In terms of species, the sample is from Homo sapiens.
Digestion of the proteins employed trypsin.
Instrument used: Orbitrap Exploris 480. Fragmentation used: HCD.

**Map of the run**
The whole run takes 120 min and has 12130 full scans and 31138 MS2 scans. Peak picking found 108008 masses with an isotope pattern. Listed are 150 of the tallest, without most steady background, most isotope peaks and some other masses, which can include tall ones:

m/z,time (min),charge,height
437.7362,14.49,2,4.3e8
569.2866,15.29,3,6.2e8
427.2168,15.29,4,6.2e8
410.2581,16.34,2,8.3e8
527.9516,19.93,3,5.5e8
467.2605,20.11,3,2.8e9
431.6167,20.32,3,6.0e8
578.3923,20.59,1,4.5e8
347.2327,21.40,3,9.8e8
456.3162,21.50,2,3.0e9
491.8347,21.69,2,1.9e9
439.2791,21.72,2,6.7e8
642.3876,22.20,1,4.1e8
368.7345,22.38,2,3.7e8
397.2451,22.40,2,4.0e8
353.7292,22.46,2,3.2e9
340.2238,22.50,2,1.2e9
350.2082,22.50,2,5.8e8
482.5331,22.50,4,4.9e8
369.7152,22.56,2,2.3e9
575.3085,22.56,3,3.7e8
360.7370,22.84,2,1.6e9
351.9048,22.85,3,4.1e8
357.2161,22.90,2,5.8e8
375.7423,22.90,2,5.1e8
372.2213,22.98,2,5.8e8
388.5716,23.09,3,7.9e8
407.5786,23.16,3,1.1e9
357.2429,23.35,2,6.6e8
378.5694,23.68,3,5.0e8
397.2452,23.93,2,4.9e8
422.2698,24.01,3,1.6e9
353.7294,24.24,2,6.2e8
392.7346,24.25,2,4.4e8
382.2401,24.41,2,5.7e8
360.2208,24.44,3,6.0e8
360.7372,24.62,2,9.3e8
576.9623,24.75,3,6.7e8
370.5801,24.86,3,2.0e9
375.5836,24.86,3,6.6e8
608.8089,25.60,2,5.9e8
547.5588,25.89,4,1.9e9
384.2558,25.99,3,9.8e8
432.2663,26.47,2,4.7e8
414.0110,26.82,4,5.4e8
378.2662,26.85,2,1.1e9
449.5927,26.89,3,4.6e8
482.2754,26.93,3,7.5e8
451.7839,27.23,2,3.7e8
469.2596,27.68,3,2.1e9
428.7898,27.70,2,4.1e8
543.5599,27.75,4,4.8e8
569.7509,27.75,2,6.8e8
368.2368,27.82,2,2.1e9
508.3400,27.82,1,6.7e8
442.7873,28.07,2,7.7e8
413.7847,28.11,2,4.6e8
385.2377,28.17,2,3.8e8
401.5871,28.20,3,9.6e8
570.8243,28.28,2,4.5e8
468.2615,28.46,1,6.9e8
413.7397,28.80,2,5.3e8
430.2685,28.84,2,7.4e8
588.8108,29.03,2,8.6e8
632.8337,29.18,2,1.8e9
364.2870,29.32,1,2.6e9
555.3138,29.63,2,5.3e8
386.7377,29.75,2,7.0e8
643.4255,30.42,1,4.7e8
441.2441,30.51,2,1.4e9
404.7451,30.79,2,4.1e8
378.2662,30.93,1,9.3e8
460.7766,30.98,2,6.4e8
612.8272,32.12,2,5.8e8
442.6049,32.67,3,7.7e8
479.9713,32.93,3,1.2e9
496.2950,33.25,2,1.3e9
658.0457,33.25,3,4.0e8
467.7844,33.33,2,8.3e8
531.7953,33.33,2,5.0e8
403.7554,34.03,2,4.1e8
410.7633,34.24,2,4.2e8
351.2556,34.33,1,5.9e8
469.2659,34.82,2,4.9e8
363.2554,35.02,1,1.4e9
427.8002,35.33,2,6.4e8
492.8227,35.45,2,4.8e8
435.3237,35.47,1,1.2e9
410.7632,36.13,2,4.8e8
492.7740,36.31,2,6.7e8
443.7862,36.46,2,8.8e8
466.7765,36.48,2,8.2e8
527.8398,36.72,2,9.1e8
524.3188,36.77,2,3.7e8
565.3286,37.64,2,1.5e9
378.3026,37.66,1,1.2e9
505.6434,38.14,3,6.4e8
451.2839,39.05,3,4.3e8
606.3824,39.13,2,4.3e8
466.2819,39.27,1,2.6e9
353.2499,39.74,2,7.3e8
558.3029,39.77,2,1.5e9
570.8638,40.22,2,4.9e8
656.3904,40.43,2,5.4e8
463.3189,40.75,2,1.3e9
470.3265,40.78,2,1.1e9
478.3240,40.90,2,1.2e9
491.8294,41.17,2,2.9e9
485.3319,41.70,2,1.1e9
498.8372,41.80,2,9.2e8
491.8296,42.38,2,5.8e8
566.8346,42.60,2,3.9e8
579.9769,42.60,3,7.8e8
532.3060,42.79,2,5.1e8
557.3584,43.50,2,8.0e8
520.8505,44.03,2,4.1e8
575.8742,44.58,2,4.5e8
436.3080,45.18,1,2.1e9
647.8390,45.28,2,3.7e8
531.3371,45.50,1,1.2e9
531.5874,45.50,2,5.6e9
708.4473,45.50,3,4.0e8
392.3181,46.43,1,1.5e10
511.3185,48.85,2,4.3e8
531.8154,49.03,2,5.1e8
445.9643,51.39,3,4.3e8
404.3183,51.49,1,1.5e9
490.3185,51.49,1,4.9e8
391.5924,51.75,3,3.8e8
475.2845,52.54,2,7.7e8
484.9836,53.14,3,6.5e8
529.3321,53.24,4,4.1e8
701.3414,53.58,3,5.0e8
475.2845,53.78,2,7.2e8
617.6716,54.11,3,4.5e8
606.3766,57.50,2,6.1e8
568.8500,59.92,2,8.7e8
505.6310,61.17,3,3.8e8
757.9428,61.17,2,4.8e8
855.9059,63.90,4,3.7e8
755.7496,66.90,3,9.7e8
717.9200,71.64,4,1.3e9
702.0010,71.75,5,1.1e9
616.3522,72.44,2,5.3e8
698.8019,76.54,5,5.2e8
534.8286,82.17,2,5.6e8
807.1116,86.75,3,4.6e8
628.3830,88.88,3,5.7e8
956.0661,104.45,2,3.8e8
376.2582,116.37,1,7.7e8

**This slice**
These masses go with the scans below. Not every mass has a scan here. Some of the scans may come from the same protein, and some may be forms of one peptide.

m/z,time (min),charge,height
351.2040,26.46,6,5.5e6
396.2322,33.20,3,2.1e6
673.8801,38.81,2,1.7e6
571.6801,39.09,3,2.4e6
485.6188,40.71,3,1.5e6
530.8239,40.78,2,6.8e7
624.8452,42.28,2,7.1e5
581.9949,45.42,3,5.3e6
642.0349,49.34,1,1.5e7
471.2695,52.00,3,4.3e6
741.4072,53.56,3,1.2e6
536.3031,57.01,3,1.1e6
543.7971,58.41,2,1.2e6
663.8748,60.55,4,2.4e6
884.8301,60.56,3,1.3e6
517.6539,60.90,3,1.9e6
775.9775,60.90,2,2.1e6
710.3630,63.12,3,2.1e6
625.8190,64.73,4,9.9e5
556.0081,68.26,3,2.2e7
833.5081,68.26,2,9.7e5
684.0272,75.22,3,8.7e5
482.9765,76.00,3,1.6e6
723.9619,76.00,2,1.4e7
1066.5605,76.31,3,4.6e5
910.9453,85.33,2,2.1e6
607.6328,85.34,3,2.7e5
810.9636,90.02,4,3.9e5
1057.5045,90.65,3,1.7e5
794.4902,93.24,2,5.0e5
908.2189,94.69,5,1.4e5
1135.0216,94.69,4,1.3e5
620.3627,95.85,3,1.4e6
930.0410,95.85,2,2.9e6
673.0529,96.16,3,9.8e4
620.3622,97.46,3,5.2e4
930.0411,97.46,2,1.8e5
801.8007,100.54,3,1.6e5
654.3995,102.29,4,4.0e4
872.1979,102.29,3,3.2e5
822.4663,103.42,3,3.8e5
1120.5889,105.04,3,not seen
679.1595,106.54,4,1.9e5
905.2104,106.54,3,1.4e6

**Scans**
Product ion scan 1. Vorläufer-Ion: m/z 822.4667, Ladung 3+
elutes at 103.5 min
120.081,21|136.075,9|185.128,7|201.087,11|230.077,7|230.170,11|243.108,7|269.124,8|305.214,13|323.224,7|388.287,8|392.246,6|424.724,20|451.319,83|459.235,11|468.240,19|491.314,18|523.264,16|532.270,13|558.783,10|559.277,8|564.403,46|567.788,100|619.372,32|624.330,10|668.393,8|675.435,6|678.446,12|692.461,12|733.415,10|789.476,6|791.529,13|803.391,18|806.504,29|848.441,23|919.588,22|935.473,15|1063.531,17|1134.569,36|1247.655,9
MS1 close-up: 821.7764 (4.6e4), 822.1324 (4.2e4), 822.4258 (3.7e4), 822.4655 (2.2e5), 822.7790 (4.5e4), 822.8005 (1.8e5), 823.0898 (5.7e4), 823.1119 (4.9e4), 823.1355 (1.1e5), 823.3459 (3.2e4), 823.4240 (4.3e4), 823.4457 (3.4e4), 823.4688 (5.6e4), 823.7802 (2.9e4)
Identified fragments: y1+ = 451.319; y2+ = 564.403; y3+ = 692.461; y4+ = 806.504; y5+ = 919.588; b1+ = 392.246; b2+ = 491.314; b3+ = 619.372; b4+ = 733.415; b5+ = 848.441; b6+ = 935.473; b7+ = 1063.531; b8+ = 1134.569; b9+ = 1247.655; y3-NH3+ = 675.435; y4-NH3+ = 789.476; internal AI = 185.128; internal AE = 201.087; internal ND = 230.077; internal QN = 243.108; tag ion = 305.214
Candidate: [TMTpro]-SVQNDSQAIAEVLNQLK[TMTpro]
Assignment confidence: high, 99%
Source protein: Desmoplakin (DSP, P15924)

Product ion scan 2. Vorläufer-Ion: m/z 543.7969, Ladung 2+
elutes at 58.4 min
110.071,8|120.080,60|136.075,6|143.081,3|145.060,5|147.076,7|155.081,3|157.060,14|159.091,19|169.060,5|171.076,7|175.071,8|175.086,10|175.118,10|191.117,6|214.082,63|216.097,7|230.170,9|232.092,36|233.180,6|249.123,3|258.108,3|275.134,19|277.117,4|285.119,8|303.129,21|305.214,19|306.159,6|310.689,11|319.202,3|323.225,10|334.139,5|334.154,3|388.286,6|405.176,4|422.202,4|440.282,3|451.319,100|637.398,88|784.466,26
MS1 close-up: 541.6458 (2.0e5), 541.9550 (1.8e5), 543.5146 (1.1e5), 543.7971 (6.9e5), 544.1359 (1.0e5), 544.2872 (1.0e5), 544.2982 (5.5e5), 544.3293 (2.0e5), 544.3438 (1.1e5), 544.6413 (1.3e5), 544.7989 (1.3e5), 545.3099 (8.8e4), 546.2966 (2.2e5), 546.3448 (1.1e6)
Identified fragments: y1+ = 451.319; y2+ = 637.398; y3+ = 784.466; b2+ = 175.071; b3+ = 232.092; b4+ = 303.129; b2-H2O+ = 157.060; b3-H2O+ = 214.082; b4-H2O+ = 285.119; a2+ = 147.076; a4+ = 275.134; internal SG = 145.060; internal SGA = 216.097; internal FW-CO = 306.159; internal FW = 334.154; Imm-F = 120.080; Imm-W = 159.091; tag ion = 305.214
Candidate: SSGAFWK[TMTpro]
Assignment confidence: high, 98%
Source protein: Zinc-alpha-2-glycoprotein (AZGP1, P25311)

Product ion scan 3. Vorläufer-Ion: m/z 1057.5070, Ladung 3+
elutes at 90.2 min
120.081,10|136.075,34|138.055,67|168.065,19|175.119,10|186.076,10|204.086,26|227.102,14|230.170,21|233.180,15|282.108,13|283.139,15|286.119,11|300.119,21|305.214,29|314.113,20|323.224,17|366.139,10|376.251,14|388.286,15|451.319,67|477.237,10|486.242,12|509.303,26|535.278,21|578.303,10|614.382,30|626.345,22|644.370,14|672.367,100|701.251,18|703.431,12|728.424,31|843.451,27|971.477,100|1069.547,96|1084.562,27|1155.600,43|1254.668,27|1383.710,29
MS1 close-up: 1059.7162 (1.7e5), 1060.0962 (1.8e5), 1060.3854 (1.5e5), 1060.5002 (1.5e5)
Identified fragments: y1+ = 451.319; y2+ = 614.382; y3+ = 728.424; y4+ = 843.451; y6+ = 1069.547; y6++ = 535.278; b2+ = 509.303; b3+ = 672.367; b6+ = 971.477; b7+ = 1084.562; a3+ = 644.370; internal PE = 227.102; internal PSD-H2O = 282.108; internal GQP = 283.139; internal PSD = 300.119; Imm-F = 120.081; Imm-Y = 136.075; tag ion = 305.214
Candidate: [TMTpro]-GFYPSDISVEWESN[Deamidated]GQPEN[Deamidated]NYK[TMTpro]
Assignment confidence: medium, 65%
Other contenders: [TMTpro]-GFYPSDISVEWESNGQ[Deamidated]PEN[Deamidated]NYK[TMTpro] - very low, 10%
Too few site-determining ions to place the modification firmly.
Source protein: Immunoglobulin heavy constant gamma 2 (IGHG2, P01859), if the peptide is right

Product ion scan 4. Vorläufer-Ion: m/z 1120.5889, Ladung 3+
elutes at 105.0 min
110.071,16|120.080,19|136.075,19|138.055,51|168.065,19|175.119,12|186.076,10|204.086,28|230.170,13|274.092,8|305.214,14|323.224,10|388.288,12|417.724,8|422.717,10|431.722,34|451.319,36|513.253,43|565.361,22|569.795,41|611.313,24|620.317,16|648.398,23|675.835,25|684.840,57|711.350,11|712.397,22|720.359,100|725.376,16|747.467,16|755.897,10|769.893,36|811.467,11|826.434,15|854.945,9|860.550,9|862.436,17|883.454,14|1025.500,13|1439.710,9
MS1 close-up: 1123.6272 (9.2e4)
Identified fragments: y1+ = 451.319; y2+ = 565.361; y3+ = 712.397; y4+ = 811.467; b4+ = 725.376; b5+ = 862.436; b5++ = 431.722; b6+ = 1025.500; b6++ = 513.253; b7++ = 569.795; b8++ = 620.317; b9++ = 684.840; b10+ = 1439.710; b10++ = 720.359; b11++ = 769.893; b12++ = 826.434; b13++ = 854.945; b14++ = 883.454; y3-CH4SO+ = 648.398; y4-CH4SO+ = 747.467; y5-CH4SO+ = 860.550; b5-H2O++ = 422.717; b8-H2O++ = 611.313; b9-H2O++ = 675.835; b10-H2O++ = 711.350; Imm-H = 110.071; Imm-F = 120.080; Imm-Y = 136.075; tag ion = 305.214
Candidate: [TMTpro]-DFGTHYITEAVLGGIYEYTLVM[Oxidation]NK[TMTpro] via the M+1 peak
Assignment confidence: high, 99%
Source protein: Complement component C8 beta chain (C8B, P07358)

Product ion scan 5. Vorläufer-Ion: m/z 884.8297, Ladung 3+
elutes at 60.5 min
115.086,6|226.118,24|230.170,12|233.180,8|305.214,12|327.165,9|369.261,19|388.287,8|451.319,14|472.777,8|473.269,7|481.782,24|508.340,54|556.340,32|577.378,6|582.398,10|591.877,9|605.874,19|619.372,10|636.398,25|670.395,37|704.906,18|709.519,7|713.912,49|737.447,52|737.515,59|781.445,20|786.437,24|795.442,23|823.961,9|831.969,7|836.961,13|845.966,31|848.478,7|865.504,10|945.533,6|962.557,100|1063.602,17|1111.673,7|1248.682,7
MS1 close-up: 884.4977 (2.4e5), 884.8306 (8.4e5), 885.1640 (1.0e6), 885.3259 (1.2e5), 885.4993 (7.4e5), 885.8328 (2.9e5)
Identified fragments: y1+ = 451.319; y2+ = 508.340; y3+ = 636.398; y4+ = 737.447; y5+ = 865.504; y6+ = 962.557; y6++ = 481.782; y7+ = 1063.602; b1+ = 737.515; b1++ = 369.261; b4+ = 1111.673; b4++ = 556.340; b5++ = 605.874; b6++ = 670.395; b7++ = 713.912; b8++ = 795.442; b9++ = 845.966; y3-NH3+ = 619.372; y5-NH3+ = 848.478; y6-NH3+ = 945.533; y6-H2O++ = 472.777; y6-NH3++ = 473.269; b7-H2O++ = 704.906; b8-H2O++ = 786.437; b9-H2O++ = 836.961; a1+ = 709.519; internal PQ = 226.118; internal TPQ = 327.165; tag ion = 305.214
Candidate: [TMTpro]-K[TMTpro]PYNVESYTPQTQGK[TMTpro]
Assignment confidence: high, 99%
Source protein: Complement component C8 beta chain (C8B, P07358)

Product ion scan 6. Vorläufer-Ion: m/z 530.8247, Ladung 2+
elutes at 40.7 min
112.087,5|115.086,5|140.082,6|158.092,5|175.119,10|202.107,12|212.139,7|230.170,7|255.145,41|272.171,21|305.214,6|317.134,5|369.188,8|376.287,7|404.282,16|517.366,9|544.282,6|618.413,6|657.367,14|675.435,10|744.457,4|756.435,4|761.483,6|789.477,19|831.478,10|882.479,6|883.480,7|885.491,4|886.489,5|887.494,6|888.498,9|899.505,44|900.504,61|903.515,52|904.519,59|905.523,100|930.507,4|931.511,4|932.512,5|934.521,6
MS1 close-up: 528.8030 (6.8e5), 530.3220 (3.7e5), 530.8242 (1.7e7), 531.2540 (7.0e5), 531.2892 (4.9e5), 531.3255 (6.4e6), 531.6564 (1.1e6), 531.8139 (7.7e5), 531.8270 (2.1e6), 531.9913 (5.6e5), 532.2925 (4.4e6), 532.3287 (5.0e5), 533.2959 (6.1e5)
Identified fragments: y1+ = 175.119; y2+ = 272.171; y5+ = 544.282; y6+ = 657.367; b1+ = 404.282; b2+ = 517.366; b3+ = 618.413; b4+ = 675.435; b5+ = 789.477; y1-NH3+ = 158.092; y2-NH3+ = 255.145; y3-NH3+ = 369.188; a1+ = 376.287; a5+ = 761.483; Imm-R-NH3 = 112.087; tag ion = 305.214
Candidate: [TMTpro]-VLTGNPR
Assignment confidence: high, 99%
Source protein: Pigment epithelium-derived factor (SERPINF1, P36955)

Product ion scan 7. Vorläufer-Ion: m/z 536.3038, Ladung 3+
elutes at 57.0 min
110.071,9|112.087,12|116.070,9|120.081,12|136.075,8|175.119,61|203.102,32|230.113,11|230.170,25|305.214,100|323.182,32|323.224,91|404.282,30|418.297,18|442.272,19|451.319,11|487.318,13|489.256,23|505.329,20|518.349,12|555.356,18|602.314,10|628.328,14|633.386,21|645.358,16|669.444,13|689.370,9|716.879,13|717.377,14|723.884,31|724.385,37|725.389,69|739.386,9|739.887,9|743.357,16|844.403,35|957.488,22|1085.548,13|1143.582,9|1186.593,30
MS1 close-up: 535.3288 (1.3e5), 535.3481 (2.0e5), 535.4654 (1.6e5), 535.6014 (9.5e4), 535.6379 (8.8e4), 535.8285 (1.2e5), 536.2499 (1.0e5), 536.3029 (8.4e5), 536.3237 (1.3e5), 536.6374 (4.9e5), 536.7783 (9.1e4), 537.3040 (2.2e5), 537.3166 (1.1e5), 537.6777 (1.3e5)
Identified fragments: y1+ = 175.119; y3+ = 489.256; y4+ = 645.358; y4++ = 323.182; y9++ = 602.314; b1+ = 404.282; b2+ = 505.329; b3+ = 633.386; y4-NH3+ = 628.328; y5-NH3+ = 743.357; y6-NH3+ = 844.403; y7-NH3+ = 957.488; y8-NH3+ = 1085.548; y9-NH3+ = 1186.593; b2-H2O+ = 487.318; Imm-R-NH3 = 112.087; tag ion = 305.214
Candidate: [TMTpro]-VTQLTDRWQR
Assignment confidence: high, 99%
Source protein: Desmoplakin (DSP, P15924)

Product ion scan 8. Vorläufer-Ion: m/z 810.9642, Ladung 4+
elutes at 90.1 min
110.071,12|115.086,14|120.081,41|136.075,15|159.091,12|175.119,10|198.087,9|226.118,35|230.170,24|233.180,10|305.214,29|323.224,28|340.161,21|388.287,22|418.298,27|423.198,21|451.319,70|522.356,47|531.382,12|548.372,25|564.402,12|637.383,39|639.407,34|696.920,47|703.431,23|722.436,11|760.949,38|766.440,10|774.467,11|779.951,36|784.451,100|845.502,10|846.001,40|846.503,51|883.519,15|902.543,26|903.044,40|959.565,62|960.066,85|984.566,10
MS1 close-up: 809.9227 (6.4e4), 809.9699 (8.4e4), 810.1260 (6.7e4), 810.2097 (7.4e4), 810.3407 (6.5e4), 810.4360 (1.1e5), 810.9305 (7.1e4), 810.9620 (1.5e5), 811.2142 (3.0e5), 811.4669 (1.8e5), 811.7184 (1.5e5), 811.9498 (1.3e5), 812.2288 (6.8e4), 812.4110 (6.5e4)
Identified fragments: y1+ = 451.319; y2+ = 522.356; y3+ = 637.383; y4+ = 784.451; y5+ = 883.519; y6+ = 984.566; b1+ = 418.298; b2+ = 531.382; b4+ = 703.431; b5+ = 774.467; b6+ = 845.502; b7++ = 639.407; b8++ = 696.920; b9++ = 760.949; b11++ = 846.001; b12++ = 902.543; b13++ = 959.565; y4-H2O+ = 766.440; internal PQ = 226.118; internal NPQ = 340.161; Imm-F = 120.081; tag ion = 305.214; b11++ isotope = 846.503; b12++ isotope = 903.044; b13++ isotope = 960.066
Candidate: [TMTpro]-LIGDAAK[TMTpro]N[Deamidated]QVALNPQNTVFDAK[TMTpro]
Assignment confidence: fairly high, 95%
Source protein: Heat shock 70 kDa protein 1A (HSPA1A, P0DMV8)

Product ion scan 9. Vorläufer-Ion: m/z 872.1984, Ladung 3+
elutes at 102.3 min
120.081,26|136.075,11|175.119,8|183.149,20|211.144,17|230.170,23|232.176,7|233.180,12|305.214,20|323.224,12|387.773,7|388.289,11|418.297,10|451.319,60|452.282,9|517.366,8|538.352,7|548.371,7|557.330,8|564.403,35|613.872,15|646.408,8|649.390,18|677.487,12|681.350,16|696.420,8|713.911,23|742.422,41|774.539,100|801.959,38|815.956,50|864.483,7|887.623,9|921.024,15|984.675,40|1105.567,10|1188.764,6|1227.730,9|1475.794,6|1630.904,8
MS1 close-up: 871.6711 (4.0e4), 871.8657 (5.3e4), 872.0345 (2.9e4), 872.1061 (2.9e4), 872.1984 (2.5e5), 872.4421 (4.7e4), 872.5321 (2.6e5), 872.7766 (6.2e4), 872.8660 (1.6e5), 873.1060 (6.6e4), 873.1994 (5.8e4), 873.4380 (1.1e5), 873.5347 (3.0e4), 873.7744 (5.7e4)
Identified fragments: y1+ = 451.319; y2+ = 564.403; y3+ = 677.487; y4+ = 774.539; y4++ = 387.773; y5+ = 887.623; y6+ = 984.675; y8+ = 1188.764; b1+ = 452.282; b3+ = 681.350; b4++ = 557.330; b5++ = 613.872; b6++ = 649.390; b7++ = 713.911; b8++ = 742.422; b9+ = 1630.904; b9++ = 815.956; b10++ = 864.483; b11++ = 921.024; internal PL-CO = 183.149; internal PL = 211.144; Imm-F = 120.081; tag ion = 305.214
Candidate: [TMTpro]-FNDK[TMTpro]LAEGFPLPLLK[TMTpro]
Assignment confidence: high, 99%
Source protein: Lipopolysaccharide-binding protein (LBP, P18428)

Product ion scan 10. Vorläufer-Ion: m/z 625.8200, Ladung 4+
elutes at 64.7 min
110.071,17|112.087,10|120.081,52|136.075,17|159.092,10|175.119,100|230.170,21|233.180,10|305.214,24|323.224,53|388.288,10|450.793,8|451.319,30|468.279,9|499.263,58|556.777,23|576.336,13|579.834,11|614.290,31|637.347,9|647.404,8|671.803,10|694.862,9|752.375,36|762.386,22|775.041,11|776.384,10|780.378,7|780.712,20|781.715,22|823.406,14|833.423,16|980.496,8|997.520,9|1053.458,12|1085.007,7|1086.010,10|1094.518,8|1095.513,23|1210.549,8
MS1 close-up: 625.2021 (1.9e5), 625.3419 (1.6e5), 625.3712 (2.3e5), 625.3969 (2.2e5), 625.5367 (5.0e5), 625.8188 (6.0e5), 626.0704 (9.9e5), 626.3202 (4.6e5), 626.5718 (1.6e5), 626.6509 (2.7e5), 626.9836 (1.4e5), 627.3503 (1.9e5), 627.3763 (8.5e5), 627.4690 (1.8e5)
Identified fragments: y1+ = 175.119; y8+ = 997.520; y8++ = 499.263; y9++ = 556.777; y10++ = 614.290; y11++ = 671.803; b1+ = 468.279; b2++ = 450.793; b4++ = 579.834; b5++ = 637.347; b6++ = 694.862; b7++ = 752.375; y6-NH3+ = 762.386; y7-NH3+ = 833.423; y8-NH3+ = 980.496; y9-NH3+ = 1095.513; y10-NH3+ = 1210.549; Imm-R-NH3 = 112.087; Imm-F = 120.081; Imm-Y = 136.075; tag ion = 305.214
Candidate: [TMTpro]-YK[TMTpro]EEN[Deamidated]DDFASFRVDR
Assignment confidence: high, 99%
Source protein: Histidine-rich glycoprotein (HRG, P04196)

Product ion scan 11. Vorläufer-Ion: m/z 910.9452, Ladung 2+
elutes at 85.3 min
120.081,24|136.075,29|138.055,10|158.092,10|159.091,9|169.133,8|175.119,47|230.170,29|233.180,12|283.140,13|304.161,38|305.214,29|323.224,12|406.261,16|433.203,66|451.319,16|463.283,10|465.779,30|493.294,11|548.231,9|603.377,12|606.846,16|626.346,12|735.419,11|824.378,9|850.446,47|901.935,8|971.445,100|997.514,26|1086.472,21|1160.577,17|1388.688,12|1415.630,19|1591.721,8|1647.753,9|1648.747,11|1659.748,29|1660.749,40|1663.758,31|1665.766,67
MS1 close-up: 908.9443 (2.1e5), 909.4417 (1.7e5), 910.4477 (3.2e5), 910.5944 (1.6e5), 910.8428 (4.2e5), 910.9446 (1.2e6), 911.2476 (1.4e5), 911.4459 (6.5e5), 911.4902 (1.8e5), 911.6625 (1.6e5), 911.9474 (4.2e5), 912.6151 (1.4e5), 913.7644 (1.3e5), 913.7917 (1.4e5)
Identified fragments: y1+ = 175.119; y2+ = 304.161; y3+ = 433.203; y4+ = 548.231; y6+ = 824.378; y7+ = 971.445; y8+ = 1086.472; y11+ = 1415.630; b1+ = 406.261; b2+ = 493.294; b4+ = 735.419; b5+ = 850.446; b6+ = 997.514; b7+ = 1160.577; b9+ = 1388.688; y1-NH3+ = 158.092; precursor-H2O++ = 901.935; Imm-F = 120.081; Imm-Y = 136.075; tag ion = 305.214
Candidate: [TMTpro]-TSLEDFYLDEER
Assignment confidence: high, 99%
Source protein: Pigment epithelium-derived factor (SERPINF1, P36955)

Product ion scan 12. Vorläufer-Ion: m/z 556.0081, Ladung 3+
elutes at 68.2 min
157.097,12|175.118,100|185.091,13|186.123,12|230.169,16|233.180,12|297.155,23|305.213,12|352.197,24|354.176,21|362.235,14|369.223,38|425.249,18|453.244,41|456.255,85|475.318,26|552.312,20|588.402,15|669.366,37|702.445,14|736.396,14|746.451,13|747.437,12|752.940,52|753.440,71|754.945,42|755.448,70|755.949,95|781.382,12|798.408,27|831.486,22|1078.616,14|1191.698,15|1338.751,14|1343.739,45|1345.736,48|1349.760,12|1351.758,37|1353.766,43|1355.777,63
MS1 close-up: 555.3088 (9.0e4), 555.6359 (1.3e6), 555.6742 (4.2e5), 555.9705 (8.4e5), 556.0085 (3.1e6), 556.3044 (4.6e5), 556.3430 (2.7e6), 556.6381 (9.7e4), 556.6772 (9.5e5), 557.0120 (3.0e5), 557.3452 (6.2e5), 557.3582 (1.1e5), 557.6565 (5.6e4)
Identified fragments: y1+ = 175.118; y6+ = 1078.616; y7+ = 1191.698; b1+ = 362.235; b2+ = 475.318; b3+ = 588.402; b4+ = 702.445; b5+ = 831.486; b8++ = 746.451; tag ion = 305.213
Candidate: [TMTpro]-GILNEIK[TMTpro]DR
Assignment confidence: high, 99%
Source protein: Complement component C8 beta chain (C8B, P07358)

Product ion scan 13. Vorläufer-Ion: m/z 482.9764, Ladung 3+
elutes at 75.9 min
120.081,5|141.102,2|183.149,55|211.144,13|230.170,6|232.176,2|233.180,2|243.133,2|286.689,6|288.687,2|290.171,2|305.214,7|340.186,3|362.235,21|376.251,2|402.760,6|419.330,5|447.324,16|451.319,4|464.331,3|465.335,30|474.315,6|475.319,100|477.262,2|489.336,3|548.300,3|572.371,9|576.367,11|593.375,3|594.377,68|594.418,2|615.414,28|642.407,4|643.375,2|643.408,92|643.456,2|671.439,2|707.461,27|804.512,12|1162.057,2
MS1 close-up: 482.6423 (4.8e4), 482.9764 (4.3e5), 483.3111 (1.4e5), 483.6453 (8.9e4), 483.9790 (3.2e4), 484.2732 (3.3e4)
Identified fragments: y1+ = 451.319; y2+ = 594.377; y3+ = 707.461; y4+ = 804.512; y4++ = 402.760; b1+ = 362.235; b2+ = 475.319; b3+ = 572.371; b4+ = 643.408; y2-H2O+ = 576.367; y2-H2O++ = 288.687; a2+ = 447.324; a4+ = 615.414; internal LP-CO = 183.149; internal LP = 211.144; tag ion = 305.214
Candidate: [TMTpro]-GLPAPIE[Methyl]K[TMTpro]
Assignment confidence: fairly high, 90%
Source protein: Immunoglobulin heavy constant gamma 2 (IGHG2, P01859) (or a close relative)

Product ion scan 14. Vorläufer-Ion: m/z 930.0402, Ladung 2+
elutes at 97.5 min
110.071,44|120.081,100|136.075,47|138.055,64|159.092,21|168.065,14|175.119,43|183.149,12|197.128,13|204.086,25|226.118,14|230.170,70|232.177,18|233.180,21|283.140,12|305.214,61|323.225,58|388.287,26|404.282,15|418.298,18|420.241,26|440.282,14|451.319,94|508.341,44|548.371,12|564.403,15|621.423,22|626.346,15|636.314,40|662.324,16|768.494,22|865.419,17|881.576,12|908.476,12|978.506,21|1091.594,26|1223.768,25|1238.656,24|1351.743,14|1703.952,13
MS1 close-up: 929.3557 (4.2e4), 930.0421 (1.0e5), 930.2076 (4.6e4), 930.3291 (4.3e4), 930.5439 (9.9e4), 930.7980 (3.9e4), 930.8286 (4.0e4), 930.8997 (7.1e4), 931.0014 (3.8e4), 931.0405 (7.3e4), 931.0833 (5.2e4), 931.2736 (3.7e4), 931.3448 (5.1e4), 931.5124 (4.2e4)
Identified fragments: y1+ = 451.319; y2+ = 508.341; y3+ = 621.423; y4+ = 768.494; y5+ = 881.576; y9+ = 1223.768; b1+ = 420.241; b3+ = 636.314; b6+ = 865.419; b7+ = 978.506; b8+ = 1091.594; b9+ = 1238.656; b10+ = 1351.743; Imm-F = 120.081; tag ion = 305.214
Candidate: [TMTpro]-DTDTGALLFIGK[TMTpro]
Assignment confidence: high, 99%
Source protein: Pigment epithelium-derived factor (SERPINF1, P36955)

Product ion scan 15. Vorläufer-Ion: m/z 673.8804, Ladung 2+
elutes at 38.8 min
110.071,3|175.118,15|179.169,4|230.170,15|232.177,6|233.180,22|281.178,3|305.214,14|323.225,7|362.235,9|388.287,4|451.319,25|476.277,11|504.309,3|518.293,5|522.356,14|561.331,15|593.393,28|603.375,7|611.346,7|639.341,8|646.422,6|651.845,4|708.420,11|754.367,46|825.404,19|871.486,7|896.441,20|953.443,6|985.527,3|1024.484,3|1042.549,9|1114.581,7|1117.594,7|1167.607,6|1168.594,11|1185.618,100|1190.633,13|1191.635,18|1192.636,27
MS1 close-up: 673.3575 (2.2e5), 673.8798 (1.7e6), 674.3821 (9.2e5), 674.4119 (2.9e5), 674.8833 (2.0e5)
Identified fragments: y1+ = 451.319; y2+ = 522.356; y3+ = 593.393; y4+ = 708.420; y5+ = 871.486; y6+ = 985.527; b1+ = 362.235; b2+ = 476.277; b3+ = 639.341; b4+ = 754.367; b5+ = 825.404; b6+ = 896.441; a3+ = 611.346; tag ion = 305.214
Candidate: [TMTpro]-GNYDAAK[TMTpro]
Assignment confidence: high, 99%
Source protein: Serum amyloid A-1 protein (SAA1, P0DJI8) (or a close relative)

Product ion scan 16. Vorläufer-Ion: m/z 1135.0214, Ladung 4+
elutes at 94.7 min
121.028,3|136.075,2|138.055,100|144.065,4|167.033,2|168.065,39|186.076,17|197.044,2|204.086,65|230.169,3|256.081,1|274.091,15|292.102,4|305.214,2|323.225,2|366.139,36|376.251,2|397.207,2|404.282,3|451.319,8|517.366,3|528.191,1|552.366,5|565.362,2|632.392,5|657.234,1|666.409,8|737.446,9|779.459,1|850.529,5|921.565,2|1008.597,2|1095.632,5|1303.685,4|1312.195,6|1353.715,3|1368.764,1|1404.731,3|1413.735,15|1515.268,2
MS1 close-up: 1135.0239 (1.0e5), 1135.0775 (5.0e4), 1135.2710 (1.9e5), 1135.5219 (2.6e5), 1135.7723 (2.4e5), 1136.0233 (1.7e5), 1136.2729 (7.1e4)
Identified fragments: y1+ = 451.319; y2+ = 552.366; y3+ = 666.409; y4+ = 737.446; y5+ = 850.529; y6+ = 921.565; y7+ = 1008.597; y8+ = 1095.632; y11+ = 1368.764; b1+ = 404.282; b2+ = 517.366; b3+ = 632.392; b4+ = 779.459; oxonium HexNAc fragment = 138.055; oxonium HexNAc fragment = 144.065; oxonium HexNAc-2H2O = 168.065; oxonium HexNAc-H2O = 186.076; oxonium HexNAc = 204.086; oxonium NeuAc-H2O = 274.091; oxonium NeuAc = 292.102; oxonium HexHexNAc = 366.139; oxonium Hex2HexNAc = 528.191; oxonium HexHexNAcNeuAc = 657.234; Y0++ = 1312.195; Y1++ = 1413.735; Y2++ = 1515.268; tag ion = 305.214
Candidate: [TMTpro]-VIDFN[Glycan:HexNAc4Hex5NeuAc1]C[Carbamidomethyl]TTSSVSSALANTK[TMTpro]
Assignment confidence: fairly high, 90%
Source protein: Histidine-rich glycoprotein (HRG, P04196)

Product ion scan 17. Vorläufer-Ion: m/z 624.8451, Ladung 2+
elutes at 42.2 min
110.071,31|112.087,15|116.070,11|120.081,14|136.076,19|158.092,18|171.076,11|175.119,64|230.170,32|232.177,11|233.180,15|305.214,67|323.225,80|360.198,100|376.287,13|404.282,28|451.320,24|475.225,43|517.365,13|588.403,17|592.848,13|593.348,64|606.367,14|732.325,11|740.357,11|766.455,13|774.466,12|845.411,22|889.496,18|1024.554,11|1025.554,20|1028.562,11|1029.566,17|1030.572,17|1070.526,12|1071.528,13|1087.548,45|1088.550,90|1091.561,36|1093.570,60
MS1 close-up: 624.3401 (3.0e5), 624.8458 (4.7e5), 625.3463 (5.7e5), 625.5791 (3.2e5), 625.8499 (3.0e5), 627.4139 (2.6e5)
Identified fragments: y1+ = 175.119; y3+ = 360.198; y4+ = 475.225; y7+ = 732.325; y8+ = 845.411; b1+ = 404.282; b2+ = 517.365; b3+ = 588.403; b5+ = 774.466; b6+ = 889.496; y1-NH3+ = 158.092; a1+ = 376.287; Imm-R-NH3 = 112.087; tag ion = 305.214
Candidate: [TMTpro]-VLAADDQGR
Assignment confidence: high, 99%
Source protein: Sonic hedgehog protein (SHH, Q15465)

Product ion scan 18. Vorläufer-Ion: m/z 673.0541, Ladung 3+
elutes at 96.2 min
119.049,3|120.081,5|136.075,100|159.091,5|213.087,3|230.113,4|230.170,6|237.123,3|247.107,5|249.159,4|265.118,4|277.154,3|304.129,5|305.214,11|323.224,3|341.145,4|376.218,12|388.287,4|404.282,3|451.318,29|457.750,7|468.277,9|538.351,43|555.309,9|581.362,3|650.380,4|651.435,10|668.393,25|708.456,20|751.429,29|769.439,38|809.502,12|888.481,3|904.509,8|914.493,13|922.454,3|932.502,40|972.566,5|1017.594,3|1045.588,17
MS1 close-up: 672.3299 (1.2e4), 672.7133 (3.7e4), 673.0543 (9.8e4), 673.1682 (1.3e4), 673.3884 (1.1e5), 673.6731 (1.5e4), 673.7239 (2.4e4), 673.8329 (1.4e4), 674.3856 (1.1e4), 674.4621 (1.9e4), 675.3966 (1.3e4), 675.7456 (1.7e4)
Identified fragments: y1+ = 451.318; y2+ = 538.351; y3+ = 651.435; y4+ = 708.456; y5+ = 809.502; y6+ = 972.566; b1+ = 468.277; b2+ = 555.309; b3+ = 668.393; b4+ = 769.439; b5+ = 932.502; b6+ = 1045.588; b3-H2O+ = 650.380; b4-H2O+ = 751.429; b5-H2O+ = 914.493; a5+ = 904.509; a6+ = 1017.594; internal TY-CO = 237.123; internal TY-H2O = 247.107; internal YI-CO = 249.159; internal TY = 265.118; internal YI = 277.154; Imm-Y = 136.075; tag ion = 305.214
Candidate: [TMTpro]-YSLTYIYTGLSK[TMTpro]
Assignment confidence: high, 99%
Source protein: Zinc-alpha-2-glycoprotein (AZGP1, P25311)

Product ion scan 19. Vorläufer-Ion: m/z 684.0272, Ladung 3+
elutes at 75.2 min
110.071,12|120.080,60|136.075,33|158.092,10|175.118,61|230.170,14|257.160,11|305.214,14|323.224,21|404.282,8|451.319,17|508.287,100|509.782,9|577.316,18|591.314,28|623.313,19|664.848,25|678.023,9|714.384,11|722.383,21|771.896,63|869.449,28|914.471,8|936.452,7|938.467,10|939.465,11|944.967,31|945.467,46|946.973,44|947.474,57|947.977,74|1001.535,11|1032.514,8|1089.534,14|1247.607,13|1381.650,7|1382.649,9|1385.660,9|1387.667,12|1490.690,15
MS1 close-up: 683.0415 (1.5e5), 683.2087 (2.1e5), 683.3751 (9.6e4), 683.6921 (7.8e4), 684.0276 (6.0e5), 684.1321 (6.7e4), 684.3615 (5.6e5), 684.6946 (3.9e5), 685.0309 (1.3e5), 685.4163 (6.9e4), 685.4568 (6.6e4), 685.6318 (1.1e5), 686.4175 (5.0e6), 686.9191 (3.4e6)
Identified fragments: y1+ = 175.118; y4+ = 508.287; y5+ = 623.313; y6+ = 722.383; y7+ = 869.449; y8+ = 1032.514; y9+ = 1089.534; y11+ = 1247.607; y14+ = 1490.690; b1+ = 404.282; b8++ = 509.782; b9++ = 591.314; b10++ = 664.848; b11++ = 714.384; b12++ = 771.896; y1-NH3+ = 158.092; y2-NH3+ = 257.160; b8-NH3+ = 1001.535; precursor-H2O+++ = 678.023; Imm-F = 120.080; Imm-Y = 136.075; tag ion = 305.214
Candidate: [TMTpro]-VRGGEGTGYFVDFSVR
Assignment confidence: high, 99%
Source protein: Histidine-rich glycoprotein (HRG, P04196)

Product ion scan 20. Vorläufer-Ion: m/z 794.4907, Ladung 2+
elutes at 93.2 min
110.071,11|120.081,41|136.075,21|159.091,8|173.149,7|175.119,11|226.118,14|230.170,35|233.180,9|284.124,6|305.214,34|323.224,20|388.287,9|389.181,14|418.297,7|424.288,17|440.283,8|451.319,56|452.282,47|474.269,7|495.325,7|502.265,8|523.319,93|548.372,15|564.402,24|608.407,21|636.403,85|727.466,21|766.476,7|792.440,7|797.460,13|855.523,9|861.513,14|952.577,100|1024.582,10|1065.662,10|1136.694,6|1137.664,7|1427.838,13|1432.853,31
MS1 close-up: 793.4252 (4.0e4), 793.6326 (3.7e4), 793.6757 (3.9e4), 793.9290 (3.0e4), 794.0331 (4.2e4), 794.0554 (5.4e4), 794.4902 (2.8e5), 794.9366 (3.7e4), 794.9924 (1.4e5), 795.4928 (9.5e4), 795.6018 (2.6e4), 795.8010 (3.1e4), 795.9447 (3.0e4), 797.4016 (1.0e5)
Identified fragments: y1+ = 451.319; y2+ = 564.402; y3+ = 727.466; y4+ = 855.523; y5+ = 952.577; y6+ = 1065.662; y7+ = 1136.694; b1+ = 452.282; b2+ = 523.319; b3+ = 636.403; b5+ = 861.513; b6+ = 1024.582; b7+ = 1137.664; a1+ = 424.288; a2+ = 495.325; a3+ = 608.407; internal PQ = 226.118; internal PQY = 389.181; internal LPQY = 502.265; Imm-F = 120.081; Imm-Y = 136.075; tag ion = 305.214
Candidate: [TMTpro]-FALPQYLK[TMTpro]
Assignment confidence: high, 99%
Source protein: Alpha-S2-casein (CSN1S2, P02663, Bos taurus), a common contaminant

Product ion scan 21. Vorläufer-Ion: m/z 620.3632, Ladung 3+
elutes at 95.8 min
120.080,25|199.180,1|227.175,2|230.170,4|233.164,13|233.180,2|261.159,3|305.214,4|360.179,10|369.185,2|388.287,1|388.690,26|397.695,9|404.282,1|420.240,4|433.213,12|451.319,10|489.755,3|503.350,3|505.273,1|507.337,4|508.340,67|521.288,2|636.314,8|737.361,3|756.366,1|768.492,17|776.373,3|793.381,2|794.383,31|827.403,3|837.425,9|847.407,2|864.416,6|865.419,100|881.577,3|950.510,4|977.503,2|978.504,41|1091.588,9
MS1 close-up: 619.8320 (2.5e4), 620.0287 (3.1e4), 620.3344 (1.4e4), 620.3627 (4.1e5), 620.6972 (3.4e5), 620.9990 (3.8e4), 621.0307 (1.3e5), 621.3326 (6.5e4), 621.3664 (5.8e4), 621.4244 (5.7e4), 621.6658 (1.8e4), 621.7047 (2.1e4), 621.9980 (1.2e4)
The same neutral mass as scan 14, at another charge, but 2 min earlier. Shared peaks include that scan's b3+, b6+, b7+, b8+, y1+, y2+, y4+ and y5+.
Identified fragments: y1+ = 451.319; y2+ = 508.340; y4+ = 768.492; y5+ = 881.577; b1+ = 420.240; b2+ = 521.288; b3+ = 636.314; b4+ = 737.361; b5+ = 794.383; b6+ = 865.419; b7+ = 978.504; b8+ = 1091.588; b5-H2O+ = 776.373; b6-H2O+ = 847.407; a6+ = 837.425; a7+ = 950.510; internal LL-CO = 199.180; internal LL = 227.175; internal LF-CO = 233.164; internal LF = 261.159; Imm-F = 120.080; tag ion = 305.214
Candidate: [TMTpro]-DTDTGALLFIGK[TMTpro]
Assignment confidence: high, 99%
Source protein: Pigment epithelium-derived factor (SERPINF1, P36955)

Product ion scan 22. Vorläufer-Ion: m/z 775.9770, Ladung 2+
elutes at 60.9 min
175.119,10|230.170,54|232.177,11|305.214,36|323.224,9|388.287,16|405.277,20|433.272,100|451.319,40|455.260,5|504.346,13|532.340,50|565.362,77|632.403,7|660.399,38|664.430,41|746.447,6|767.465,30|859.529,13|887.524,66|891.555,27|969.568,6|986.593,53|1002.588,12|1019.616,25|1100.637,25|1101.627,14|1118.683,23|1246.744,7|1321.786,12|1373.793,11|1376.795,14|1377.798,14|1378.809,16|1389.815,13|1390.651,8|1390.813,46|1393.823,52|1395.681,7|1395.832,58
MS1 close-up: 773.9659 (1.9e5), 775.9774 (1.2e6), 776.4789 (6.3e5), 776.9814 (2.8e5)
Identified fragments: y1+ = 451.319; y2+ = 565.362; y3+ = 664.430; y5+ = 891.555; y6+ = 1019.616; y7+ = 1118.683; b1+ = 433.272; b2+ = 532.340; b3+ = 660.399; b5+ = 887.524; b6+ = 986.593; b7+ = 1100.637; y6-NH3+ = 1002.588; b6-NH3+ = 969.568; a1+ = 405.277; a2+ = 504.346; a3+ = 632.403; a5+ = 859.529; precursor-NH3++ = 767.465; internal VQNL = 455.260; tag ion = 305.214
Candidate: [TMTpro]-QVQNLVNK[TMTpro]
Assignment confidence: high, 99%
Source protein: Desmoplakin (DSP, P15924)

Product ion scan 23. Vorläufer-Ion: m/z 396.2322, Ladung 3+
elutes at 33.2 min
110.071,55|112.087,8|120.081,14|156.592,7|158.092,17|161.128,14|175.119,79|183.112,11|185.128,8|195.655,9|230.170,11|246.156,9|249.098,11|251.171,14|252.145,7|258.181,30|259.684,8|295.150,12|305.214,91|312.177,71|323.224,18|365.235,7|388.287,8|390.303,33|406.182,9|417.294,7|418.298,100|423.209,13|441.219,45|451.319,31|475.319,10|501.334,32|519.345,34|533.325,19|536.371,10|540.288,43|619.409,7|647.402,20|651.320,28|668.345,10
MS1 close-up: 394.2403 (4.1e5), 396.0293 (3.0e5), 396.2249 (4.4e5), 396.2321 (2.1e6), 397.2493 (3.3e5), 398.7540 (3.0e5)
Identified fragments: y1+ = 175.119; y2+ = 312.177; y2++ = 156.592; y3+ = 441.219; y4+ = 540.288; y5+ = 668.345; b1+ = 418.298; b2+ = 519.345; b3+ = 647.402; y1-NH3+ = 158.092; y2-NH3+ = 295.150; y3-H2O+ = 423.209; y5-NH3+ = 651.320; b2-H2O+ = 501.334; a1+ = 390.303; a3+ = 619.409; Imm-H = 110.071; Imm-R-NH3 = 112.087; tag ion = 305.214
Candidate: [TMTpro]-LTQVEHR
Assignment confidence: high, 99%
Source protein: Pigment epithelium-derived factor (SERPINF1, P36955)

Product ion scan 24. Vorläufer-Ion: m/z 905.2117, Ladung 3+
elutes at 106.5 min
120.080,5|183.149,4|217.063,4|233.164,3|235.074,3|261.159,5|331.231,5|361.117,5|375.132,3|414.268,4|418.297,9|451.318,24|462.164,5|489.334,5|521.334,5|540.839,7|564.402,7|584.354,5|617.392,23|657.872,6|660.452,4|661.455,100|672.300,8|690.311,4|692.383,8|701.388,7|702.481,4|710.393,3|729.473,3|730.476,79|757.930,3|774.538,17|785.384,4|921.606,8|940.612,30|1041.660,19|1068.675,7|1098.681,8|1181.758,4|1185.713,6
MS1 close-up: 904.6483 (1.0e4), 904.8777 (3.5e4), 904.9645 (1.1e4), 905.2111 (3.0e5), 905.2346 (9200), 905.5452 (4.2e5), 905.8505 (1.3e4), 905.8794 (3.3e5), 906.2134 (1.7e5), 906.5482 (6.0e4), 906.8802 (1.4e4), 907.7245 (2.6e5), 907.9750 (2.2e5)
Identified fragments: y1+ = 451.318; y2+ = 564.402; y3+ = 661.455; y3++ = 331.231; y4+ = 774.538; y5+ = 921.606; y6+ = 1068.675; y7+ = 1181.758; b1+ = 418.297; b2+ = 489.334; b3+ = 617.392; b4+ = 730.476; b6+ = 940.612; b7+ = 1041.660; b8+ = 1098.681; b9+ = 1185.713; a4+ = 702.481; internal SM[Oxidation]-H2O = 217.063; internal IF-CO = 233.164; internal SM[Oxidation] = 235.074; internal IF = 261.159; Imm-F = 120.080
Candidate: [TMTpro]-IAQLPLTGSM[Oxidation]SIIFFLPLK[TMTpro]
Assignment confidence: high, 99%
Source protein: Pigment epithelium-derived factor (SERPINF1, P36955)

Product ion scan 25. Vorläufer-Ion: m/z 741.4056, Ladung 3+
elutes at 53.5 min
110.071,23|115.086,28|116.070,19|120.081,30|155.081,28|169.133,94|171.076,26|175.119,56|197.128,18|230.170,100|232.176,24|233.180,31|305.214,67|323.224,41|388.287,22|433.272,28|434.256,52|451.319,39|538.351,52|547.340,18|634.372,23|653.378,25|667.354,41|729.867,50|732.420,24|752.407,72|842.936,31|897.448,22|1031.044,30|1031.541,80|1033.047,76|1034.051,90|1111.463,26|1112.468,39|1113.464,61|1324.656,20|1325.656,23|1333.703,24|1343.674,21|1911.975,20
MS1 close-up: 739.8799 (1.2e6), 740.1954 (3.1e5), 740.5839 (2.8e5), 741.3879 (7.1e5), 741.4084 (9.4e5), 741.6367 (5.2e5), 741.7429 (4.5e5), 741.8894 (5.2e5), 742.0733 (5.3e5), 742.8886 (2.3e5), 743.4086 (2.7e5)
Identified fragments: y1+ = 451.319; y2+ = 538.351; y3+ = 653.378; y5+ = 897.448; b1+ = 434.256; b2+ = 547.340; b3+ = 634.372; b9++ = 842.936; tag ion = 305.214
Candidate: [TMTpro]-EISMQK[TMTpro]EDDSK[TMTpro]
Assignment confidence: high, 99%
Source protein: Desmoplakin (DSP, P15924)

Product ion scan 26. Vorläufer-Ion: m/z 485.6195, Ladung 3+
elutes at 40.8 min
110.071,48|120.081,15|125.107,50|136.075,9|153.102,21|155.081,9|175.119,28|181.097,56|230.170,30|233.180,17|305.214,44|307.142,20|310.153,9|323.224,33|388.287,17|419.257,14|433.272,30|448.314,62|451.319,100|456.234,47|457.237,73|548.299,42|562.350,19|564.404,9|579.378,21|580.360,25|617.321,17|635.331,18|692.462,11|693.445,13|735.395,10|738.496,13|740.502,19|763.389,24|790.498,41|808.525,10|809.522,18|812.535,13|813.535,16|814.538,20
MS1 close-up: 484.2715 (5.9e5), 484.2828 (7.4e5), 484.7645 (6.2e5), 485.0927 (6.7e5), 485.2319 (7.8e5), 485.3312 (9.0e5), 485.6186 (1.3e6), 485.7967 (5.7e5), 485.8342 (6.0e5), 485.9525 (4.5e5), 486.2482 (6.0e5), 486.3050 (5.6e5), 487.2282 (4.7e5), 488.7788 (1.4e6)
Identified fragments: y1+ = 451.319; y2+ = 579.378; y3+ = 692.462; b1+ = 433.272; b2+ = 548.299; b3+ = 635.331; b4+ = 763.389; y2-NH3+ = 562.350; b3-H2O+ = 617.321; a4+ = 735.395; internal SQLQ = 457.237; tag ion = 305.214
Candidate: [TMTpro]-QDSQLQK[TMTpro]
Assignment confidence: high, 99%
Source protein: Zinc-alpha-2-glycoprotein (AZGP1, P25311)

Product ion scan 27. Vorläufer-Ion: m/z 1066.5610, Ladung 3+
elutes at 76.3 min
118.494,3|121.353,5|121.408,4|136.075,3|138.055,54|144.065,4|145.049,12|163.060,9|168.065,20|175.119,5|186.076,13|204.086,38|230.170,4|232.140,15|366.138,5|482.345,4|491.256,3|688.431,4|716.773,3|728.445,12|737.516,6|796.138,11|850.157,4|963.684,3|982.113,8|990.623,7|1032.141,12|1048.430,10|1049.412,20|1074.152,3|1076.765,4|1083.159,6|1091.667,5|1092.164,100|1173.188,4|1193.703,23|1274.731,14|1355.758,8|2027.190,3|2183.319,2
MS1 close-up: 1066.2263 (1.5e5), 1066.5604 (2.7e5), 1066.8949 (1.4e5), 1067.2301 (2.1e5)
Identified fragments: y1+ = 175.119; y4+ = 491.256; b1+ = 737.516; b3+ = 963.684; b3++ = 482.345; b4+ = 1076.765; oxonium HexNAc fragment = 138.055; oxonium HexNAc fragment = 144.065; oxonium HexNAc-2H2O = 168.065; oxonium HexNAc-H2O = 186.076; oxonium HexNAc = 204.086; oxonium HexHexNAc = 366.138; Y1+++ = 728.445; Y2+++ = 796.138; Y3+++ = 850.157; Y0++ = 990.623; Y1++ = 1092.164; Y2++ = 1193.703; Y3++ = 1274.731; Y4++ = 1355.758; Y1+ = 2183.319
Candidate: [TMTpro]-K[TMTpro]LLLSIN[Glycan:HexNAc2Hex5]VTNTR via the M+1 peak
Assignment confidence: fairly high, 90%
Source protein: Integrin alpha-3 (ITGA3, P26006)

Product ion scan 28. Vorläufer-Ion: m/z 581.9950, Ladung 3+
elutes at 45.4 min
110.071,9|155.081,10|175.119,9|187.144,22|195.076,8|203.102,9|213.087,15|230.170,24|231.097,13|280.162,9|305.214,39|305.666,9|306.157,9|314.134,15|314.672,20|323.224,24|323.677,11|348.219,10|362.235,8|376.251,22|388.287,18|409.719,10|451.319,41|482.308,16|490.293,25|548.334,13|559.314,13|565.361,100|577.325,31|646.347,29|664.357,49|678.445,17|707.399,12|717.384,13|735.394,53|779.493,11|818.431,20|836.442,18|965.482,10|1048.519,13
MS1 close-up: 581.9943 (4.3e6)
Identified fragments: y1+ = 451.319; y2+ = 565.361; y3+ = 678.445; y4+ = 779.493; b1+ = 376.251; b2+ = 490.293; b3+ = 577.325; b4+ = 664.357; b5+ = 735.394; b6+ = 836.442; b7+ = 965.482; y2-NH3+ = 548.334; b3-H2O+ = 559.314; b4-H2O+ = 646.347; b5-H2O+ = 717.384; b6-H2O+ = 818.431; b8-H2O+ = 1048.519; a5+ = 707.399; internal TE-CO = 203.102; internal TE-H2O = 213.087; internal TE = 231.097; tag ion = 305.214
Candidate: [TMTpro]-ANSSATETINK[TMTpro]
Assignment confidence: high, 99%
Source protein: Desmoplakin (DSP, P15924)

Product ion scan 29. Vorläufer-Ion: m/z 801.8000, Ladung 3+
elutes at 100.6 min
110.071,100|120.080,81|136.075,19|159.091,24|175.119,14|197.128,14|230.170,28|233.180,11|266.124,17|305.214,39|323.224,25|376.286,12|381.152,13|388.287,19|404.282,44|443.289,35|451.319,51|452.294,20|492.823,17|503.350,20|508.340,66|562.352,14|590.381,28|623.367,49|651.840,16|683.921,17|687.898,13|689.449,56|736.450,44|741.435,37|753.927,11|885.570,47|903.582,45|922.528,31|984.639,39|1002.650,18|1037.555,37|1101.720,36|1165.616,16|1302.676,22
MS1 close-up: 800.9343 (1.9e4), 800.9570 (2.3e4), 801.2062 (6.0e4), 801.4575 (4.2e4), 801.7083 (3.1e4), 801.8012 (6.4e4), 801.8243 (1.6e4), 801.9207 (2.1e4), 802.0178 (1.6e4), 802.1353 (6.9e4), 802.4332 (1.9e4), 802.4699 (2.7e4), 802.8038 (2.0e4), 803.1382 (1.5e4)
Identified fragments: y1+ = 451.319; y2+ = 508.340; y3+ = 623.367; y4+ = 736.450; y5+ = 922.528; y6+ = 1037.555; y7+ = 1165.616; y8+ = 1302.676; y8++ = 651.840; b1+ = 404.282; b2+ = 503.350; b3+ = 590.381; b4+ = 689.449; b6+ = 903.582; b7+ = 1002.650; b8+ = 1101.720; b10++ = 683.921; b11++ = 741.435; b6-H2O+ = 885.570; b7-H2O+ = 984.639; a1+ = 376.286; internal HQ = 266.124; internal HQD = 381.152; Imm-H = 110.071; Imm-W = 159.091; tag ion = 305.214
Candidate: [TMTpro]-VVSVLTVVHQDWLN[Deamidated]GK[TMTpro]
Assignment confidence: high, 99%
Source protein: Immunoglobulin heavy constant gamma 2 (IGHG2, P01859)

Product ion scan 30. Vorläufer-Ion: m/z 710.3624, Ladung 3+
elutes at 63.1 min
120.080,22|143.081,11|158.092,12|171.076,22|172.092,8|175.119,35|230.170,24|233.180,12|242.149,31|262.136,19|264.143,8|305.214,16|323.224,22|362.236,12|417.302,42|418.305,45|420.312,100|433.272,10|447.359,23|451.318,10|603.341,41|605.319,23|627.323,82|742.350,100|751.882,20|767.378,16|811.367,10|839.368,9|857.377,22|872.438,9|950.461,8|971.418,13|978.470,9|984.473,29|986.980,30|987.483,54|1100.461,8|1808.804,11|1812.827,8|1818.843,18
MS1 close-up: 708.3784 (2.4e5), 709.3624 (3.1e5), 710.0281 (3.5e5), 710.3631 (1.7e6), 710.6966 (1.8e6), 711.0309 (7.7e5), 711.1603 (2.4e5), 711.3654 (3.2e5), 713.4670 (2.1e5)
Identified fragments: y1+ = 175.119; y5+ = 627.323; y6+ = 742.350; y7+ = 857.377; y8+ = 971.418; y9+ = 1100.461; b7++ = 751.882; y1-NH3+ = 158.092; y7-H2O+ = 839.368; Imm-F = 120.080; tag ion = 305.214
Candidate: [TMTpro]-YK[TMTpro]EENDDFASFR
Assignment confidence: high, 99%
Source protein: Histidine-rich glycoprotein (HRG, P04196)

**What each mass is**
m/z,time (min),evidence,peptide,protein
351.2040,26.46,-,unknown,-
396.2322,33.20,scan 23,[TMTpro]-LTQVEHR,SERPINF1
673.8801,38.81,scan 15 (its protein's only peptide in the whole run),[TMTpro]-GNYDAAK[TMTpro],SAA1 (or a close relative) (rests on one peptide)
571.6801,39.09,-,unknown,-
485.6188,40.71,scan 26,[TMTpro]-QDSQLQK[TMTpro],AZGP1
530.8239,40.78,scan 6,[TMTpro]-VLTGNPR,SERPINF1
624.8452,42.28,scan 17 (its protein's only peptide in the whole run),[TMTpro]-VLAADDQGR,SHH (rests on one peptide)
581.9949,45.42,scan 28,[TMTpro]-ANSSATETINK[TMTpro],DSP
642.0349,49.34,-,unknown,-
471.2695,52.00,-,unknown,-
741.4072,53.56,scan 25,[TMTpro]-EISMQK[TMTpro]EDDSK[TMTpro],DSP
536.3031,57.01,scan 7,[TMTpro]-VTQLTDRWQR,DSP
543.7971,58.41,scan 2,SSGAFWK[TMTpro],AZGP1
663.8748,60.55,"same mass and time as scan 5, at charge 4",[TMTpro]-K[TMTpro]PYNVESYTPQTQGK[TMTpro],C8B
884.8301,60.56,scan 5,[TMTpro]-K[TMTpro]PYNVESYTPQTQGK[TMTpro],C8B
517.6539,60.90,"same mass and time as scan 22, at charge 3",[TMTpro]-QVQNLVNK[TMTpro],DSP
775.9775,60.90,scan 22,[TMTpro]-QVQNLVNK[TMTpro],DSP
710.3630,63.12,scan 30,[TMTpro]-YK[TMTpro]EENDDFASFR,HRG
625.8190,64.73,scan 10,[TMTpro]-YK[TMTpro]EEN[Deamidated]DDFASFRVDR,HRG
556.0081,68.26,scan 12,[TMTpro]-GILNEIK[TMTpro]DR,C8B
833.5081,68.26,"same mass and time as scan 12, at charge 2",[TMTpro]-GILNEIK[TMTpro]DR,C8B
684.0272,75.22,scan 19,[TMTpro]-VRGGEGTGYFVDFSVR,HRG
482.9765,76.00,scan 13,[TMTpro]-GLPAPIE[Methyl]K[TMTpro],IGHG2 (or a close relative)
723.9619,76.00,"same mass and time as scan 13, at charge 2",[TMTpro]-GLPAPIE[Methyl]K[TMTpro],IGHG2 (or a close relative)
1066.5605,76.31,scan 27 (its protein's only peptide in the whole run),[TMTpro]-K[TMTpro]LLLSIN[Glycan:HexNAc2Hex5]VTNTR via the M+1 peak,ITGA3 (rests on one peptide)
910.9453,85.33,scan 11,[TMTpro]-TSLEDFYLDEER,SERPINF1
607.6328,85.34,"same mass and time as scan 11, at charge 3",[TMTpro]-TSLEDFYLDEER,SERPINF1
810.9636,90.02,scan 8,[TMTpro]-LIGDAAK[TMTpro]N[Deamidated]QVALNPQNTVFDAK[TMTpro],HSPA1A
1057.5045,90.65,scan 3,[TMTpro]-GFYPSDISVEWESN[Deamidated]GQPEN[Deamidated]NYK[TMTpro] (uncertain),"IGHG2, if the peptide is right"
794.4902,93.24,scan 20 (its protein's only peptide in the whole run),[TMTpro]-FALPQYLK[TMTpro],"CSN1S2 of Bos taurus, a contaminant (rests on one peptide)"
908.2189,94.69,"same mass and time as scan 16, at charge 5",[TMTpro]-VIDFN[Glycan:HexNAc4Hex5NeuAc1]C[Carbamidomethyl]TTSSVSSALANTK[TMTpro],HRG
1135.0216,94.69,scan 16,[TMTpro]-VIDFN[Glycan:HexNAc4Hex5NeuAc1]C[Carbamidomethyl]TTSSVSSALANTK[TMTpro],HRG
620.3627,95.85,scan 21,[TMTpro]-DTDTGALLFIGK[TMTpro],SERPINF1
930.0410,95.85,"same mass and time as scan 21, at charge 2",[TMTpro]-DTDTGALLFIGK[TMTpro],SERPINF1
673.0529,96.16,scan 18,[TMTpro]-YSLTYIYTGLSK[TMTpro],AZGP1
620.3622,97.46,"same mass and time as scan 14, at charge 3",[TMTpro]-DTDTGALLFIGK[TMTpro],SERPINF1
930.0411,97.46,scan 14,[TMTpro]-DTDTGALLFIGK[TMTpro],SERPINF1
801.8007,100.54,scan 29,[TMTpro]-VVSVLTVVHQDWLN[Deamidated]GK[TMTpro],IGHG2
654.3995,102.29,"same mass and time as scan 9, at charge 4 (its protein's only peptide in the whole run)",[TMTpro]-FNDK[TMTpro]LAEGFPLPLLK[TMTpro],LBP (rests on one peptide)
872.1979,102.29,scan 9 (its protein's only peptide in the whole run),[TMTpro]-FNDK[TMTpro]LAEGFPLPLLK[TMTpro],LBP (rests on one peptide)
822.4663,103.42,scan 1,[TMTpro]-SVQNDSQAIAEVLNQLK[TMTpro],DSP
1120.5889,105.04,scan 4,[TMTpro]-DFGTHYITEAVLGGIYEYTLVM[Oxidation]NK[TMTpro] via the M+1 peak,C8B
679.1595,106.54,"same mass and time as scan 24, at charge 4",[TMTpro]-IAQLPLTGSM[Oxidation]SIIFFLPLK[TMTpro],SERPINF1
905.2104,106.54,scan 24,[TMTpro]-IAQLPLTGSM[Oxidation]SIIFFLPLK[TMTpro],SERPINF1

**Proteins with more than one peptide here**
- Scans 1, 7, 22, 25 and 28: 5 peptides of Desmoplakin (DSP, P15924). These scans cover residues 434-441, 711-727, 860-869, 1223-1233 and 1517-1527 of its 2871 residues.
- Scans 2, 18 and 26: 3 peptides of Zinc-alpha-2-glycoprotein (AZGP1, P25311). These scans cover residues 28-39, 85-91 and 130-136 of its 298 residues.
- Scans 4, 5 and 12: 3 peptides of Complement component C8 beta chain (C8B, P07358). These scans cover residues 212-226, 339-362 and 405-413 of its 591 residues.
- Scans 6, 11, 14, 21, 23 and 24: 5 peptides of Pigment epithelium-derived factor (SERPINF1, P36955). These scans cover residues 168-174, 226-237, 263-281, 353-359 and 400-411 of its 418 residues.
- Scans 10, 16, 19 and 30: 4 peptides of Histidine-rich glycoprotein (HRG, P04196). These scans cover residues 121-139, 165-179 and 186-201 of its 525 residues.
- Scans 13 and 29: 2 peptides of Immunoglobulin heavy constant gamma 2 (IGHG2, P01859). These scans cover residues 181-196 and 206-213 of its 395 residues. 1 of the peptides could also come from a close relative. Scan 3 may belong here too.